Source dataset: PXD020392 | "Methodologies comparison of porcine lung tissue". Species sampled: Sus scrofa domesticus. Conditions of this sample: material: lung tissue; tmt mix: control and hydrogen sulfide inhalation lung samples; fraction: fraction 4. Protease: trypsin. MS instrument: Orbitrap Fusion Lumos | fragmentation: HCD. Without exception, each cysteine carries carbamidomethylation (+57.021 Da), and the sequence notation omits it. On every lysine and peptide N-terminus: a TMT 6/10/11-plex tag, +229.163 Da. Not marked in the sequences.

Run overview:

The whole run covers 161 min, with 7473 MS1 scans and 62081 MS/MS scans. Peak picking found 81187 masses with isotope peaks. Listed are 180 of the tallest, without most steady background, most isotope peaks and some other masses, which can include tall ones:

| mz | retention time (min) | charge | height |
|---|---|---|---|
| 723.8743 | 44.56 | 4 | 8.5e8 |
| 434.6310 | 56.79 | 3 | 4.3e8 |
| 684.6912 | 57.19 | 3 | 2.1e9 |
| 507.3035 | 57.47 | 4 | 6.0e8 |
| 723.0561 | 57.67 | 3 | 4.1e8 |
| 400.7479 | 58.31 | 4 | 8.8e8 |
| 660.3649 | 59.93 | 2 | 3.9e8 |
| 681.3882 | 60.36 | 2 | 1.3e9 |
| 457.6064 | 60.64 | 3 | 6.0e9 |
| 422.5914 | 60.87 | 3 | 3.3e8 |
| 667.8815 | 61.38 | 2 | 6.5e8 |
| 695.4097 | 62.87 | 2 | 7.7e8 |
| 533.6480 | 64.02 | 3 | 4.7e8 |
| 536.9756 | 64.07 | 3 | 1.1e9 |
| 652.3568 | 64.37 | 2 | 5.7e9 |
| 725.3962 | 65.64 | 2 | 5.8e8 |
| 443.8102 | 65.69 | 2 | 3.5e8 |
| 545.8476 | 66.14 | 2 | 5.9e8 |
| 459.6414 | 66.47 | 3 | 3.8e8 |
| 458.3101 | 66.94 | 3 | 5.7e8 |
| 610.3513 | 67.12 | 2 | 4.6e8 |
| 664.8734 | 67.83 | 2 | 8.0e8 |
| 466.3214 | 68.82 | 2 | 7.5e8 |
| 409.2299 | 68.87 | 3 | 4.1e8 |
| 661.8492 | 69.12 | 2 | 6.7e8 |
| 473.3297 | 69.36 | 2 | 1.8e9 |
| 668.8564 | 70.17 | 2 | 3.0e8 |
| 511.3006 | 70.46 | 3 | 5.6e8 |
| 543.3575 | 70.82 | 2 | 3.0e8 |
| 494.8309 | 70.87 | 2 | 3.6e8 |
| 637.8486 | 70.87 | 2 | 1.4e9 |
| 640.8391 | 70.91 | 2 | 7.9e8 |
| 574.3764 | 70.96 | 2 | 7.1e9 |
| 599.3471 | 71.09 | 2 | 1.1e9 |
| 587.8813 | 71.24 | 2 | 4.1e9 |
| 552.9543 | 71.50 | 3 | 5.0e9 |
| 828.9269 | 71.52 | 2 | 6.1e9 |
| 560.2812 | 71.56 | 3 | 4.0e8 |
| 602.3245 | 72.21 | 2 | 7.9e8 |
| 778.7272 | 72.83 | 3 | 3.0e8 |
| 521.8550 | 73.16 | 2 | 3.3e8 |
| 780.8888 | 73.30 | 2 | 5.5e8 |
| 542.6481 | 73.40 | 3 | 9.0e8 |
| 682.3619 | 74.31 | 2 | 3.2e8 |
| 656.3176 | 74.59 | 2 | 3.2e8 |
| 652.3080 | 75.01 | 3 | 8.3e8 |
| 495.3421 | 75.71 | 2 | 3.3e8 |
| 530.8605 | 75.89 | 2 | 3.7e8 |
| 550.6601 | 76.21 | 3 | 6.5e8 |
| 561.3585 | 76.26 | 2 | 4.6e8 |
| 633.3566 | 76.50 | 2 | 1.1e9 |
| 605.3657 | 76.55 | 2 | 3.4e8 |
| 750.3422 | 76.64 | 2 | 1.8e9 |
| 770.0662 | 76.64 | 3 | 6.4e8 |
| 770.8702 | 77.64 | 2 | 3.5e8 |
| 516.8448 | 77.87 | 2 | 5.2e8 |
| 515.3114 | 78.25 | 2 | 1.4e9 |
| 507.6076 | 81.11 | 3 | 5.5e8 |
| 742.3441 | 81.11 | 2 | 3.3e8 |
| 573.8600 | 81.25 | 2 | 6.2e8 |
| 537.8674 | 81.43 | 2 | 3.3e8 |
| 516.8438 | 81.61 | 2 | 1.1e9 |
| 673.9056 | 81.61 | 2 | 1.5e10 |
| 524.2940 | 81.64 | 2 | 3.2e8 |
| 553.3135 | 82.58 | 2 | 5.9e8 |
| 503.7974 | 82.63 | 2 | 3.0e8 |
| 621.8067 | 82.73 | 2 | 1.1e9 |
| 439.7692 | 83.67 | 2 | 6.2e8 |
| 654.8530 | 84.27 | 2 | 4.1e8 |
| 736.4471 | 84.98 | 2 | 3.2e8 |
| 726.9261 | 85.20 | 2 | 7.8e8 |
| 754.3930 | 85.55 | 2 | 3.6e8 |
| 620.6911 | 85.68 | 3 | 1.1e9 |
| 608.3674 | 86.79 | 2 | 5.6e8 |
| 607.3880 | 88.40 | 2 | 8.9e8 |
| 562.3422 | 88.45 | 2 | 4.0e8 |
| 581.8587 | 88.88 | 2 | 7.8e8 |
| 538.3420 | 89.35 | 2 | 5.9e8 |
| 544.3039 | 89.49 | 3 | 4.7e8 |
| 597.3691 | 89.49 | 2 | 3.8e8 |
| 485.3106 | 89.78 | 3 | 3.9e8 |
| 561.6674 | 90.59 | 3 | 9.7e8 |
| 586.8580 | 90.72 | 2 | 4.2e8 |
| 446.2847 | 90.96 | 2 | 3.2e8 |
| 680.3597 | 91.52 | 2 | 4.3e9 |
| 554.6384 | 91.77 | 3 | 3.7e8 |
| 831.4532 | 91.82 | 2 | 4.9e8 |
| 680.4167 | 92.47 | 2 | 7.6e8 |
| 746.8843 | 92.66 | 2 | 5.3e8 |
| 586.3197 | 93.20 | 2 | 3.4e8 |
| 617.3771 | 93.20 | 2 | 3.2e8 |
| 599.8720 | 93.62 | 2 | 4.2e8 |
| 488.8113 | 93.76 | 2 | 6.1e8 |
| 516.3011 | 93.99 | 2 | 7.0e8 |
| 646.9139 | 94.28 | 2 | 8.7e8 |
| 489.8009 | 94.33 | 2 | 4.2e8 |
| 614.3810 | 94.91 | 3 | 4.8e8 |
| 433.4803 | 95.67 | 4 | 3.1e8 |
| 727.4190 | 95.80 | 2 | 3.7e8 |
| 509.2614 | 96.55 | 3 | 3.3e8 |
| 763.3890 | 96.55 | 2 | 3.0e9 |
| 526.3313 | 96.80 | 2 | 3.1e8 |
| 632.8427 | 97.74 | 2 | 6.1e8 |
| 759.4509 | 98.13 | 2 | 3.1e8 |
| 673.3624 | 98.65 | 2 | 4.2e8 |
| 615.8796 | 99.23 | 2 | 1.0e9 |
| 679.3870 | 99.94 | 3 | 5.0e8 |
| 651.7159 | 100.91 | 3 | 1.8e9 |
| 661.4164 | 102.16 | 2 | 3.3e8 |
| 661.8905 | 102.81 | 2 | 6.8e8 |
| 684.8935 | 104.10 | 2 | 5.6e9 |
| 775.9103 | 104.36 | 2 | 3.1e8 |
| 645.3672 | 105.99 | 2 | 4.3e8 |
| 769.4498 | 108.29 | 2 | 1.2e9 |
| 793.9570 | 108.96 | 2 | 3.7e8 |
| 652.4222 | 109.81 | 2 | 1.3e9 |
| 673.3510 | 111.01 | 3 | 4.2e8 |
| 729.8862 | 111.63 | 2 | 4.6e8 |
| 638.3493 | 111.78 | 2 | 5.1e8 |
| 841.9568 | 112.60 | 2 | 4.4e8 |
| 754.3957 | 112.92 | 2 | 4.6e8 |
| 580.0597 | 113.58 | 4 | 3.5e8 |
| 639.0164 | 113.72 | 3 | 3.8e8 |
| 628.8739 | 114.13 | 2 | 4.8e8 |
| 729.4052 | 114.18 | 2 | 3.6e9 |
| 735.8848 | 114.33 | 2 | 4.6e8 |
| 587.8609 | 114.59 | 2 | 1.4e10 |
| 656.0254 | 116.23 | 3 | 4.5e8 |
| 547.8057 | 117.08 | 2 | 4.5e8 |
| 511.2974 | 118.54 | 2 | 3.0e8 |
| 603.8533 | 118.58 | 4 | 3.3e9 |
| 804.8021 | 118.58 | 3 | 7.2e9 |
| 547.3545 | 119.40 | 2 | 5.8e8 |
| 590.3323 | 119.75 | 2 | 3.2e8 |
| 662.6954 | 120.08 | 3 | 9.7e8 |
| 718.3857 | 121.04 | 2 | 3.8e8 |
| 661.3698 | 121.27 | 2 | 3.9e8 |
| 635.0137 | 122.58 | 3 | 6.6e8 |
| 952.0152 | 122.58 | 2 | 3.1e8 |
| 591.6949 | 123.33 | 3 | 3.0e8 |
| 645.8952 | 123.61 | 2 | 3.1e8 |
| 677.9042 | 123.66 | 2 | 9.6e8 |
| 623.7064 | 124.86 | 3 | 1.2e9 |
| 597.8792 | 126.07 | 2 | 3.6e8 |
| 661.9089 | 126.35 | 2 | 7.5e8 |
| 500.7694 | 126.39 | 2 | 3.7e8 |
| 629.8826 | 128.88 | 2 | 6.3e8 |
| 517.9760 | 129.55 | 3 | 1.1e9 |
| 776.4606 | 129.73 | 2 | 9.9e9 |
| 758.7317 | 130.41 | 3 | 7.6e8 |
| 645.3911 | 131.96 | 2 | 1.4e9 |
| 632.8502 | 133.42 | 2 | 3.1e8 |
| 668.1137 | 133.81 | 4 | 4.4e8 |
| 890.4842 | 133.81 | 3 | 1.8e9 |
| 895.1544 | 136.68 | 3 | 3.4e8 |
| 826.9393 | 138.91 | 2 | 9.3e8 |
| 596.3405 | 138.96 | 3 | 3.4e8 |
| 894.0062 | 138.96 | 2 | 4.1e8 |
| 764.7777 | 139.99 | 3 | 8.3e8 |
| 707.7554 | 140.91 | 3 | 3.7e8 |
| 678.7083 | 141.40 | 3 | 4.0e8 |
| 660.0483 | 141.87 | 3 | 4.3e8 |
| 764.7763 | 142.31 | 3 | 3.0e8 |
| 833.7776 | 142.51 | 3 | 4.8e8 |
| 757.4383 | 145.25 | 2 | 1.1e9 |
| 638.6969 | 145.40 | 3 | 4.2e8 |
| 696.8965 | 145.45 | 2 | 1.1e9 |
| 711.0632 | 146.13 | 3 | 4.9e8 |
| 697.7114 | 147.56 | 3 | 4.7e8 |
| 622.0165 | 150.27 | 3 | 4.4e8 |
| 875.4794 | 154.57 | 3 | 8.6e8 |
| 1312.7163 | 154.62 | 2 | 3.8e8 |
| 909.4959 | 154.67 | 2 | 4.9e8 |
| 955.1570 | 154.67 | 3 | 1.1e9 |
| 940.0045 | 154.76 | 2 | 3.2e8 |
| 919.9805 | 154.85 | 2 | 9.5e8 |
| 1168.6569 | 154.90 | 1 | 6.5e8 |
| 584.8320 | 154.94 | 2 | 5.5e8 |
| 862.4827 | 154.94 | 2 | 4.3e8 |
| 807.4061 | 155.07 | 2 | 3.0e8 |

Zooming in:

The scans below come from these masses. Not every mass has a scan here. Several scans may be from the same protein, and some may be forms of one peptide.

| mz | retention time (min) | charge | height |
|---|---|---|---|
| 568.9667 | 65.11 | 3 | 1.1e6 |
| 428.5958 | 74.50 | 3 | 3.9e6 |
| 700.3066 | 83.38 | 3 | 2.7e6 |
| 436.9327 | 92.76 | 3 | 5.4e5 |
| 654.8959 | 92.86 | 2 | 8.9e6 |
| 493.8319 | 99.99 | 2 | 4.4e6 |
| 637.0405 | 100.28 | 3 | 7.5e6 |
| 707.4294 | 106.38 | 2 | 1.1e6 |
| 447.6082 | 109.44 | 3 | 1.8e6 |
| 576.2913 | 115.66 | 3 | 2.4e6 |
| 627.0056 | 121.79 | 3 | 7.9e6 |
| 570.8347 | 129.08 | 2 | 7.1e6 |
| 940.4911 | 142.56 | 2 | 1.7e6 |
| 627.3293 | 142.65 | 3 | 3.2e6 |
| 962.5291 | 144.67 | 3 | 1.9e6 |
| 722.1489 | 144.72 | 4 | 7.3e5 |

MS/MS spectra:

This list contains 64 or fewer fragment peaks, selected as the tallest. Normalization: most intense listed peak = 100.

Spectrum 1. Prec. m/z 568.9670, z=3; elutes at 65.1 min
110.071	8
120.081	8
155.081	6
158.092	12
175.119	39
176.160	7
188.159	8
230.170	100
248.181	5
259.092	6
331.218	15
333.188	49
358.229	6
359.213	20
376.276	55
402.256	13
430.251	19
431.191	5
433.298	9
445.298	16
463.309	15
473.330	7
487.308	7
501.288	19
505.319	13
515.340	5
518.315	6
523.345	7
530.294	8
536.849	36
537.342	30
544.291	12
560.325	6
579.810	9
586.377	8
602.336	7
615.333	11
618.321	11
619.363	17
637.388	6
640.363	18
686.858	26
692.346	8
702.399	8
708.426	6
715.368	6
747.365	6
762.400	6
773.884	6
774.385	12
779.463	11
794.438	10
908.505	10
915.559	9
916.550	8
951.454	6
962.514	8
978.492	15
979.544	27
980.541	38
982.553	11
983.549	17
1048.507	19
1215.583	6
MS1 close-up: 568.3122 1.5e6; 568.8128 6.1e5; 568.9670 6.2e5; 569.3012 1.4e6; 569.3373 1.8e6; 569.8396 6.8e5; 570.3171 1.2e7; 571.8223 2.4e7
Hits: {"EAARPGFEAVDGTR": "very strong, 99%"}
Protein: Golgi-specific brefeldin A-resistance guanine nucleotide exchange factor 1 (GBF1, A0A8D0VM92)
Annotation:
230.17	tag ion
333.19	y3
175.12	y1
686.86	b11^2
359.21	b1
1048.51	y10
430.25	b2
501.29	b3
640.36	b4-NH3
331.22	a1
402.26	a2
544.29	b8^2
158.09	y1-NH3
618.32	y6
794.44	b6-NH3
579.81	b9^2
120.08	immonium F
715.37	b12^2
951.45	y9
747.37	y7
431.19	y4-NH3

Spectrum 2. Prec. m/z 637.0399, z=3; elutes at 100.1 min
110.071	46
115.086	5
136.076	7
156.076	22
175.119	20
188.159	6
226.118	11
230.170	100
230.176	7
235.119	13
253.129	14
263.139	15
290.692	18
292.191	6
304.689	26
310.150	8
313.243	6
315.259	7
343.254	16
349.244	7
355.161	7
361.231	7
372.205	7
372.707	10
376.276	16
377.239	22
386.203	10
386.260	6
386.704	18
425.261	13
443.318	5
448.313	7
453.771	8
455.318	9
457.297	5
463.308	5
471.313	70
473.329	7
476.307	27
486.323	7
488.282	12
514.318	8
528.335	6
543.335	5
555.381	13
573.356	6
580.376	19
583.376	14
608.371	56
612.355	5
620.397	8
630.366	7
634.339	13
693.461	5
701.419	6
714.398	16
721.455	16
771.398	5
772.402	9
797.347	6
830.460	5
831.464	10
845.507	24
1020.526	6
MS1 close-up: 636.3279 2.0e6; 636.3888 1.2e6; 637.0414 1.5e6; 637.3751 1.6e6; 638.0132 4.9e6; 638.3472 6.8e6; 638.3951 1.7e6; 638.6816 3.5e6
Hits: {"LQHLQGSAPQKPF": "very strong, 99%"}
Protein: Coiled-coil domain-containing protein 22 (A0A8D0N784)
Annotation:
230.17	tag ion
471.31	b2
608.37	b3
110.07	immonium H
304.69	b3^2
845.51	y5
580.38	a3
343.25	b1
721.46	b4
263.14	y2
583.38	int PQK
425.26	b5^2
488.28	b7-H2O^2
386.20	int LQGS
620.40	y3
453.77	b6^2
315.26	a1
361.23	b4^2
443.32	a2
693.46	a4

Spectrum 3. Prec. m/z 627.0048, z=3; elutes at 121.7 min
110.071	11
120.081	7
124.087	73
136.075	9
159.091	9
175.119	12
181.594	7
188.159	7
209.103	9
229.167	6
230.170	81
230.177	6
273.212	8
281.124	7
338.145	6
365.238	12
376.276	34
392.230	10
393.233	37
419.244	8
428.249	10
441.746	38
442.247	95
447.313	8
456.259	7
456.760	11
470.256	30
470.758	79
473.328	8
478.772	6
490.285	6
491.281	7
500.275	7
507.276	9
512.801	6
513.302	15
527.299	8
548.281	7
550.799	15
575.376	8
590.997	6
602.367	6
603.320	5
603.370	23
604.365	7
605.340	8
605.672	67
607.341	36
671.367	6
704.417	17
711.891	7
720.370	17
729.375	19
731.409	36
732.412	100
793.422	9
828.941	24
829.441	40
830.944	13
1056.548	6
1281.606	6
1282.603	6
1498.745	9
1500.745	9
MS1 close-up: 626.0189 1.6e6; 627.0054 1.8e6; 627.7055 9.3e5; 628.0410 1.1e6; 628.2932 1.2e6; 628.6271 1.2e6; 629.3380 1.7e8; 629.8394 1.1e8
Hits: unassigned

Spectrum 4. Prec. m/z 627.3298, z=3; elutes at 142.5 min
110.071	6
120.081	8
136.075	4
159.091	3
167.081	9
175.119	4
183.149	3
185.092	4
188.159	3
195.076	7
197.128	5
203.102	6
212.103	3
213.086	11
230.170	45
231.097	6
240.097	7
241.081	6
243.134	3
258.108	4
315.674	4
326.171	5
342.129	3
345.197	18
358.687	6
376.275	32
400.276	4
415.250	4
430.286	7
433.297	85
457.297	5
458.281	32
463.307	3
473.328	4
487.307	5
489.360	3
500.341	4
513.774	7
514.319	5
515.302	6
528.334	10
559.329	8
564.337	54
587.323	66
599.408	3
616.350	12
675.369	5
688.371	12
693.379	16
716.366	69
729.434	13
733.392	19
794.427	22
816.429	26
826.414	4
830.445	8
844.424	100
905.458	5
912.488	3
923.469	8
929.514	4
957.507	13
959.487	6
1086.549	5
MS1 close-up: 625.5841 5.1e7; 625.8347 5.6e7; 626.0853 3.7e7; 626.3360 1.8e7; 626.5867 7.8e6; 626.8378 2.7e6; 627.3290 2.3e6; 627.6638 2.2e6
Hits: {"DLEEQIETEMGK": "very strong, 99%"}
Protein: Coiled-coil domain-containing protein 22 (A0A8D0N784)
Annotation:
844.42	b5
433.30	y2
716.37	b4
587.32	b3
564.34	y3
230.17	tag ion
376.28	y1
458.28	b2
816.43	a5
794.43	y5
345.20	b1
693.38	y4
957.51	b6
688.37	a4
213.09	int ET-H2O
559.33	a3
923.47	y6
240.10	int EQ-H2O
430.29	a2
231.10	int ET
203.10	int ET-CO
1086.55	b7
675.37	y4-H2O
905.46	y6-H2O
929.51	a6
826.41	b5-H2O
258.11	int EQ
243.13	int LE

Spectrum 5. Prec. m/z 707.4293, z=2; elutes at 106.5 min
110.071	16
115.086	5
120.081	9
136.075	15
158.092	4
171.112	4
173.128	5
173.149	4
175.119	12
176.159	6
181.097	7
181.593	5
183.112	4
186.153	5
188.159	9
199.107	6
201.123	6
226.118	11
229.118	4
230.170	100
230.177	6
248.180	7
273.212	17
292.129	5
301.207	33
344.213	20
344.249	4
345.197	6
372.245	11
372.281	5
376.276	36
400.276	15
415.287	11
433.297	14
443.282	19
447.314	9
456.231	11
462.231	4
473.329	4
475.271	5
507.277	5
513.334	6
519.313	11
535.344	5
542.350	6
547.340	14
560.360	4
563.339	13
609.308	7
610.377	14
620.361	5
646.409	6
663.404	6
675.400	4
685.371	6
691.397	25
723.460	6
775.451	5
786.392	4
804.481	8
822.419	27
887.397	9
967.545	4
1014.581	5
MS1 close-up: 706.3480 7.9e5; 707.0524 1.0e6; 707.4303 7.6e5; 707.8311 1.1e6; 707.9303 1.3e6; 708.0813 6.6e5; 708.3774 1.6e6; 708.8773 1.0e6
Hits: {"AVYQIYAK": "very strong, 99%"}
Protein: Dpy-19 like C-mannosyltransferase 3 (DPY19L3, A0A4X1TV79)
Annotation:
230.17	tag ion
376.28	y1
301.21	b1
691.40	b4
273.21	a1
400.28	b2
136.08	immonium Y
610.38	y3
563.34	b3
447.31	y2
804.48	b5
663.40	a4
723.46	y4
1014.58	y6
372.28	a2
535.34	a3
967.55	b6

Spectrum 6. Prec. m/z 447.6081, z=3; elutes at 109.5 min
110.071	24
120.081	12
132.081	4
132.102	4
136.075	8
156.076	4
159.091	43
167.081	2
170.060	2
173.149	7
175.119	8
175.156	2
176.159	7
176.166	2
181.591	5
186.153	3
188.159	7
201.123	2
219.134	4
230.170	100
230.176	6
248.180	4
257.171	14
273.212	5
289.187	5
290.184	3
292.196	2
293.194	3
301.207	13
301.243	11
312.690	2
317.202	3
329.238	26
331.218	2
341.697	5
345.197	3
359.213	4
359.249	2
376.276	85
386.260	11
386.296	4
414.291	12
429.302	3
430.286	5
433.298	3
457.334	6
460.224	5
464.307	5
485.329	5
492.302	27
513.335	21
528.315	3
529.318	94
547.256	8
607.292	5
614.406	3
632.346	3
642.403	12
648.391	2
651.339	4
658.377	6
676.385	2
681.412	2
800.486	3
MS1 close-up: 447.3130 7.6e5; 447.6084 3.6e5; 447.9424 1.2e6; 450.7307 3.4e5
Hits: {"AIDLWHK": "very strong, 98%"}
Protein: TBC1 domain family member 7 (TBC1D7, A0A287A809)
Annotation:
230.17	tag ion
529.32	b3
376.28	y1
159.09	immonium W
110.07	immonium H
513.34	y2
257.17	y2^2
301.21	b1
414.29	b2
642.40	b4
273.21	a1
341.70	y3-NH3^2
386.30	a2
614.41	a4
359.25	y1-NH3

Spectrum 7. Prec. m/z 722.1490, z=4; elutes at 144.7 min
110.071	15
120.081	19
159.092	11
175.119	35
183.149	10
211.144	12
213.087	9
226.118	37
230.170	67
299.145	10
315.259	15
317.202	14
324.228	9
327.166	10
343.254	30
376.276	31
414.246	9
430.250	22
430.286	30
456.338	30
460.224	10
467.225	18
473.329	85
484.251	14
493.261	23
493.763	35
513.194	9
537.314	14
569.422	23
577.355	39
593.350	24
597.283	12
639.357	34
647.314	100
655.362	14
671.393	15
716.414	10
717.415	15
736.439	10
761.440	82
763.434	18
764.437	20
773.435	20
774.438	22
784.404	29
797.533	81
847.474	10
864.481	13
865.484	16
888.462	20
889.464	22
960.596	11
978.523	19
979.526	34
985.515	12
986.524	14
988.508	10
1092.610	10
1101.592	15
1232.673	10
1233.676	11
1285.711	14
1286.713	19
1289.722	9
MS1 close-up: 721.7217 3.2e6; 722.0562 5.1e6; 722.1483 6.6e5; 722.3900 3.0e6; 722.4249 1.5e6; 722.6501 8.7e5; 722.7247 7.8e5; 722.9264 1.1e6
Hits: {"AEPQEFQASPLLLPAPTQVPQPAAR": "strong, 90%"}
Protein: Coiled-coil domain-containing protein 22 (A0A8D0N784)
Annotation:
230.17	tag ion
175.12	y1
639.36	y6
784.40	b5
430.25	b2
120.08	immonium F
655.36	b4
1233.68	y12+i
1232.67	y12
414.25	y4

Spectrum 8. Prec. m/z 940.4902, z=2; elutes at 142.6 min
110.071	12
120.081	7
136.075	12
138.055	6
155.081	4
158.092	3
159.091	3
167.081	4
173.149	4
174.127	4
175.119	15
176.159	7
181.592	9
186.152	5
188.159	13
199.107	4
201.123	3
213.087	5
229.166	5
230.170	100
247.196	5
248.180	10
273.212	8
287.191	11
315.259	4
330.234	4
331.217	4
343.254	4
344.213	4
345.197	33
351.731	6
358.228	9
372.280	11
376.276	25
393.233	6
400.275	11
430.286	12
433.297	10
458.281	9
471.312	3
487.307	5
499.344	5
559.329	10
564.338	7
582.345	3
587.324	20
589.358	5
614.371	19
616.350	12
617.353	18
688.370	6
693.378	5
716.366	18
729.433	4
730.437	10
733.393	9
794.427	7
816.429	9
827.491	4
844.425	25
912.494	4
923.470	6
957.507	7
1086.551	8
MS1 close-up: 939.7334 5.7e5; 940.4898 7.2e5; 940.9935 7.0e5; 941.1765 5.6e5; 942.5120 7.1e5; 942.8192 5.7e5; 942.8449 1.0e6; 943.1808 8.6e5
Same neutral mass as scan 4, in a different charge state and at about the same time. Shared peaks include that scan's b6, b7, y1, y2, y3, y4, y5 and y6.
Hits: {"DLEEQIETEMGK": "very strong, 99%"}
Protein: Coiled-coil domain-containing protein 22 (A0A8D0N784)
Annotation:
230.17	tag ion
345.20	b1
844.43	b5
376.28	y1
587.32	b3
716.37	b4
430.29	a2
559.33	a3
433.30	y2
816.43	a5
458.28	b2
1086.55	b7
957.51	b6
794.43	y5
564.34	y3
688.37	a4
923.47	y6
693.38	y4

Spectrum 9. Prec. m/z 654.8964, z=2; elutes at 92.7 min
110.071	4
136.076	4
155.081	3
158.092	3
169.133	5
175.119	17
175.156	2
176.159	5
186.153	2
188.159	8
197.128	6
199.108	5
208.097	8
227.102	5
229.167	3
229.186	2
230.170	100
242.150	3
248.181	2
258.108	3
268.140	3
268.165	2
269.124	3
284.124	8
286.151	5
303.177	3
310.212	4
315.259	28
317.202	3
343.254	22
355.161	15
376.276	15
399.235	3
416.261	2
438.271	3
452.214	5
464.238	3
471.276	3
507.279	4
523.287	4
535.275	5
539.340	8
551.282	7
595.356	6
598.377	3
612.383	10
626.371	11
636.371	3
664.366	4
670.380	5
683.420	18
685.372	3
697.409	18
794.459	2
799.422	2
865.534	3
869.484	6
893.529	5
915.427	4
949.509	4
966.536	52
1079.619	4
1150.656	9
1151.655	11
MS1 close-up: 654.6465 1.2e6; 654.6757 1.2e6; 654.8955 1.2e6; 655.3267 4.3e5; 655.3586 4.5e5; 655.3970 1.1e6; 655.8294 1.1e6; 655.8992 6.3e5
Hits: {"LPGEAPVIQR": "very strong, 99%"}
Protein: Golgi-specific brefeldin A-resistance guanine nucleotide exchange factor 1 (GBF1, A0A8D0VM92)
Annotation:
230.17	tag ion
966.54	y9
315.26	a1
343.25	b1
683.42	y6
697.41	b5
175.12	y1
355.16	int PGEA
626.37	b4
612.38	y5
284.12	int PGE
551.28	int PGEAPV
197.13	int PV
869.48	y8
595.36	y5-NH3
893.53	b7
286.15	y2-NH3
452.21	int PGEAP
169.13	int PV-CO
949.51	y9-NH3
310.21	int PVI
303.18	y2
158.09	y1-NH3
399.24	y3-NH3
242.15	int IQ
865.53	a7
438.27	int PVIQ
258.11	int GEA
598.38	a4
155.08	int PG
416.26	y3
268.17	int APV
794.46	b6

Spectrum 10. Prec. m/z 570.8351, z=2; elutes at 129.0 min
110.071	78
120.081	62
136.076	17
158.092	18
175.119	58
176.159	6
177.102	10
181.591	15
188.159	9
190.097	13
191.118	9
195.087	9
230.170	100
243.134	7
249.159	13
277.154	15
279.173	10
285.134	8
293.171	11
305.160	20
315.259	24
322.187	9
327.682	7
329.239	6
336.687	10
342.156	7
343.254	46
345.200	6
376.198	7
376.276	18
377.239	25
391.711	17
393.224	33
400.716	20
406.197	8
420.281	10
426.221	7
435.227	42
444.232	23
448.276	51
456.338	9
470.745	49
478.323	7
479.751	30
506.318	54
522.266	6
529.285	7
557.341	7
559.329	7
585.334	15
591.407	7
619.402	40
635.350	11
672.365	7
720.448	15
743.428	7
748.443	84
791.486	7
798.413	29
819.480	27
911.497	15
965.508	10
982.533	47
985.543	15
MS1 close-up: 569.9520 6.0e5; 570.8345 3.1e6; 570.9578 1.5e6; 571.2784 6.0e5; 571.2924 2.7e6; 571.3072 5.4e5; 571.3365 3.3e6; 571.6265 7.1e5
Hits: {"LYLEAFR": "very strong, 99%"}
Protein: Golgi-specific brefeldin A-resistance guanine nucleotide exchange factor 1 (GBF1, A0A8D0VM92)
Annotation:
230.17	tag ion
748.44	b4
120.08	immonium F
175.12	y1
506.32	b2
343.25	b1
619.40	b3
393.22	y3
798.41	y6
819.48	b5
315.26	a1
305.16	y2-NH3
158.09	y1-NH3
136.08	immonium Y
720.45	a4
277.15	int YL
249.16	int YL-CO
635.35	y5
322.19	y2
406.20	int YLE
478.32	a2
376.20	y3-NH3
591.41	a3
791.49	a5
243.13	int LE
522.27	y4

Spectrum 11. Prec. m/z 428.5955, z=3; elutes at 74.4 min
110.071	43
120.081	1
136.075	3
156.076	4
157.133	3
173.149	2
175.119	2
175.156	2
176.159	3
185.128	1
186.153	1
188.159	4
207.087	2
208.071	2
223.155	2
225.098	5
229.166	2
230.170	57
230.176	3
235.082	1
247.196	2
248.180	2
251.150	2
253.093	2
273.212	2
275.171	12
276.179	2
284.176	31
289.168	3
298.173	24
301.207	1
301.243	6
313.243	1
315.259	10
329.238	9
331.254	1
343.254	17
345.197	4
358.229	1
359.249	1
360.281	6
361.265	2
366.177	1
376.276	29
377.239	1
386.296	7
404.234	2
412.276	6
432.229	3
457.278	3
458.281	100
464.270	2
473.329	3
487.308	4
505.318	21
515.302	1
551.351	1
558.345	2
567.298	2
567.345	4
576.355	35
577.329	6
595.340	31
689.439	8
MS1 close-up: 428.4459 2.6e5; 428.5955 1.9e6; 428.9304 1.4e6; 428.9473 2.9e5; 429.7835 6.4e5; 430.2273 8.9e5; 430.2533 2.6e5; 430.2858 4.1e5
Hits: none found

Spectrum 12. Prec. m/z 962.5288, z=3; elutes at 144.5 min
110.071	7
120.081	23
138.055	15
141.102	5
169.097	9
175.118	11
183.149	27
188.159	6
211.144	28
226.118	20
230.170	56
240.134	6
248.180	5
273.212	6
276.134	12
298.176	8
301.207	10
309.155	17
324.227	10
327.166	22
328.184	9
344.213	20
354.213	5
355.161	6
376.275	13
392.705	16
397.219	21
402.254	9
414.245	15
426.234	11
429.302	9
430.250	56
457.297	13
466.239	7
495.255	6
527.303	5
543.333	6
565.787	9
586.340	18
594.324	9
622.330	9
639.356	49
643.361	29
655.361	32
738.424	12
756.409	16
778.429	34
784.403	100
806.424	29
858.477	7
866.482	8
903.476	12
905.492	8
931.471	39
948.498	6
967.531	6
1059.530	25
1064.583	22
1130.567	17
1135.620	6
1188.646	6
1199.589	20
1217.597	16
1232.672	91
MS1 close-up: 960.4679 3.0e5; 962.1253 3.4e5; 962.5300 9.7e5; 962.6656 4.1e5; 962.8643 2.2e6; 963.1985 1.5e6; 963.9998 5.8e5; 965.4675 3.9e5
Same neutral mass as scan 7, at another charge and at about the same time. Recurring here: scan 7's b2, b4, b5, y1, y4, y6 and y12.
Hits: {"AEPQEFQASPLLLPAPTQVPQPAAR": "very strong, 99%"}
Protein: Coiled-coil domain-containing protein 22 (A0A8D0N784)
Annotation:
784.40	b5
1232.67	y12
430.25	b2
230.17	tag ion
639.36	y6
931.47	b6
655.36	b4
211.14	int PL
183.15	int PL-CO
1059.53	b7
120.08	immonium F
1064.58	y10
327.17	int PTQ
397.22	y4-NH3
1199.59	b9-H2O
226.12	int PQ
1130.57	b8
309.16	int PTQ-H2O
1217.60	b9
756.41	a5
414.25	y4
738.42	y7
276.13	int FQ
903.48	a6
426.23	int PTQV
175.12	y1
324.23	int PLL
301.21	b1
402.25	a2
594.32	int PAPTQV
169.10	int PA
622.33	y6-NH3
298.18	int SPL
866.48	y8
967.53	y9
355.16	int EPQ
1135.62	y11
273.21	a1
240.13	int PAA
495.26	int PAPTQ
527.30	b3
141.10	int PA-CO

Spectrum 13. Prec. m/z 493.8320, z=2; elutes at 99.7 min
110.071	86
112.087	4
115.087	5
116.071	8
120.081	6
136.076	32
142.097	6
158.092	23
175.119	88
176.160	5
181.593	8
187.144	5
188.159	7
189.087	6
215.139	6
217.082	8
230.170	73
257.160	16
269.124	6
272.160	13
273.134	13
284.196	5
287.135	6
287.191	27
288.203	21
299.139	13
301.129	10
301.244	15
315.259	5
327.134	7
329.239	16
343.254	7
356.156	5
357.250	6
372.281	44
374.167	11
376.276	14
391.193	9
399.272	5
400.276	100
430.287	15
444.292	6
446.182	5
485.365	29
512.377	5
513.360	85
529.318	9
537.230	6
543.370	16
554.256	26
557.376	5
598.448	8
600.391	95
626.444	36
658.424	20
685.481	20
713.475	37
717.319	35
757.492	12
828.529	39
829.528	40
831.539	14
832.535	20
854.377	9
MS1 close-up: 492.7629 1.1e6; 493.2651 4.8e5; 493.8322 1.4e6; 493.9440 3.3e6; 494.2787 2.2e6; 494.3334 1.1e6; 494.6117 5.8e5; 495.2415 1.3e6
Hits: {"VTLGLVR": "strong, 90%"}
Protein: Exosome complex component RRP40 (A0A8D0N5V8)
Annotation:
600.39	b4
175.12	y1
230.17	tag ion
713.48	b5
158.09	y1-NH3
658.42	y6
685.48	a5
543.37	b3
329.24	b1
257.16	y2-NH3
301.24	a1
430.29	b2
272.16	int TLG
444.29	y4
557.38	y5
284.20	int LGL
112.09	immonium R-NH3
Probable co-eluting peptide: GLILHYYSER (3+), giving y3 391.19, b2 400.28, b3 513.36, y4 554.26, b4 626.44, y5 717.32, y6 854.38

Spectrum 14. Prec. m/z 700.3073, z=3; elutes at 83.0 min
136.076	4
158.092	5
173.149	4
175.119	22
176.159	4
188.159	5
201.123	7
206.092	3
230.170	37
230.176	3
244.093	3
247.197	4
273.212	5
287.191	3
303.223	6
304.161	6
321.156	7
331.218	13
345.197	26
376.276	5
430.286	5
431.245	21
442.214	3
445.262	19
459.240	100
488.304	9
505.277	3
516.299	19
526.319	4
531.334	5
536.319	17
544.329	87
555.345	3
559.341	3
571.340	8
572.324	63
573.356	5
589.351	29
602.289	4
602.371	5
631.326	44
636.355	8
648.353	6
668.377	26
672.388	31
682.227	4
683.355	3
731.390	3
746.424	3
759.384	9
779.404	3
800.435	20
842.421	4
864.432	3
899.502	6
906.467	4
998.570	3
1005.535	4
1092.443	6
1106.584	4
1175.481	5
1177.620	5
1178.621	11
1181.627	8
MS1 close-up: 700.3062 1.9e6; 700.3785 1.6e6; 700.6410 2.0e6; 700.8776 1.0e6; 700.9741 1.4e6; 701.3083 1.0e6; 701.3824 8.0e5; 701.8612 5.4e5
Hits: unknown

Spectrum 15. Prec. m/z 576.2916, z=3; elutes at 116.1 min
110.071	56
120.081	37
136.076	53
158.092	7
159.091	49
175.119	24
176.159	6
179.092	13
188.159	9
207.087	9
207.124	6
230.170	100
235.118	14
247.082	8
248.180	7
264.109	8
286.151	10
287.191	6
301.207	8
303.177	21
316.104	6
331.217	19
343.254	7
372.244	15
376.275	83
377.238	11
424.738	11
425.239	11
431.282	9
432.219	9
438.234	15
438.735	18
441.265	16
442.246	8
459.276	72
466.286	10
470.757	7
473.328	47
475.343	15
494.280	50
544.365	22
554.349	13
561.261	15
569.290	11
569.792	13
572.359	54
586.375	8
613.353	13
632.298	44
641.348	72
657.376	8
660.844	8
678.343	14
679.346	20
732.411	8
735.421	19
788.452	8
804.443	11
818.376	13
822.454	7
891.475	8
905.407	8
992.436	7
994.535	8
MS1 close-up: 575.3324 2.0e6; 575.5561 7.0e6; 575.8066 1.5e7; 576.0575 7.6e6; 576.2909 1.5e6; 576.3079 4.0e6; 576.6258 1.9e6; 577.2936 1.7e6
Hits: {"AASIYSSWAEEQR": "very strong, 99%"}
Protein: Golgi-specific brefeldin A-resistance guanine nucleotide exchange factor 1 (GBF1, A0A8D0VM92)
Annotation:
230.17	tag ion
459.28	b3
572.36	b4
136.08	immonium Y
159.09	immonium W
632.30	y5
175.12	y1
544.37	a4
303.18	y2
735.42	b5
441.27	b3-H2O
372.24	b2
561.26	y4
818.38	y6
554.35	b4-H2O
804.44	b6-H2O
286.15	y2-NH3
432.22	y3
431.28	a3
905.41	y7
301.21	b1
891.48	b7-H2O
822.45	b6
158.09	y1-NH3
992.44	y8

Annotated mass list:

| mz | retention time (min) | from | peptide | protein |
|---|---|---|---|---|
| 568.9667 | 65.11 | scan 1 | EAARPGFEAVDGTR | GBF1 |
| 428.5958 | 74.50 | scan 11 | unassigned | - |
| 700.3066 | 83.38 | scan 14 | unassigned | - |
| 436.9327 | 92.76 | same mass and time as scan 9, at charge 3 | LPGEAPVIQR | GBF1 |
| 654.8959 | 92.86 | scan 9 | LPGEAPVIQR | GBF1 |
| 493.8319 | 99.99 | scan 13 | VTLGLVR | Exosome complex component RRP40 (A0A8D0N5V8) |
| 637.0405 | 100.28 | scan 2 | LQHLQGSAPQKPF | Coiled-coil domain-containing protein 22 (A0A8D0N784) |
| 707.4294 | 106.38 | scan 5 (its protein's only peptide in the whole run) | AVYQIYAK | DPY19L3 (rests on one peptide) |
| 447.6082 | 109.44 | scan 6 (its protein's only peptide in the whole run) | AIDLWHK | TBC1D7 (rests on one peptide) |
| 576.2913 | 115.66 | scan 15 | AASIYSSWAEEQR | GBF1 |
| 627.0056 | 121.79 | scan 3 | unassigned | - |
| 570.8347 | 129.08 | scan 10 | LYLEAFR | GBF1 |
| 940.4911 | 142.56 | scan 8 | DLEEQIETEMGK | Coiled-coil domain-containing protein 22 (A0A8D0N784) |
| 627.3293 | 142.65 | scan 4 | DLEEQIETEMGK | Coiled-coil domain-containing protein 22 (A0A8D0N784) |
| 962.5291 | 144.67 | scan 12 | AEPQEFQASPLLLPAPTQVPQPAAR | Coiled-coil domain-containing protein 22 (A0A8D0N784) |
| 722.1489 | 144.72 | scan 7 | AEPQEFQASPLLLPAPTQVPQPAAR | Coiled-coil domain-containing protein 22 (A0A8D0N784) |

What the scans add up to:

- Scans 1, 9, 10 and 15: 4 peptides of Golgi-specific brefeldin A-resistance guanine nucleotide exchange factor 1 (GBF1, A0A8D0VM92). These scans cover residues 663-676, 840-856 and 1563-1575 of its 1913 residues.
- Scans 2, 4, 7, 8 and 12: 3 peptides of Coiled-coil domain-containing protein 22 (A0A8D0N784). These scans cover residues 147-159, 173-197 and 578-589 of its 619 residues.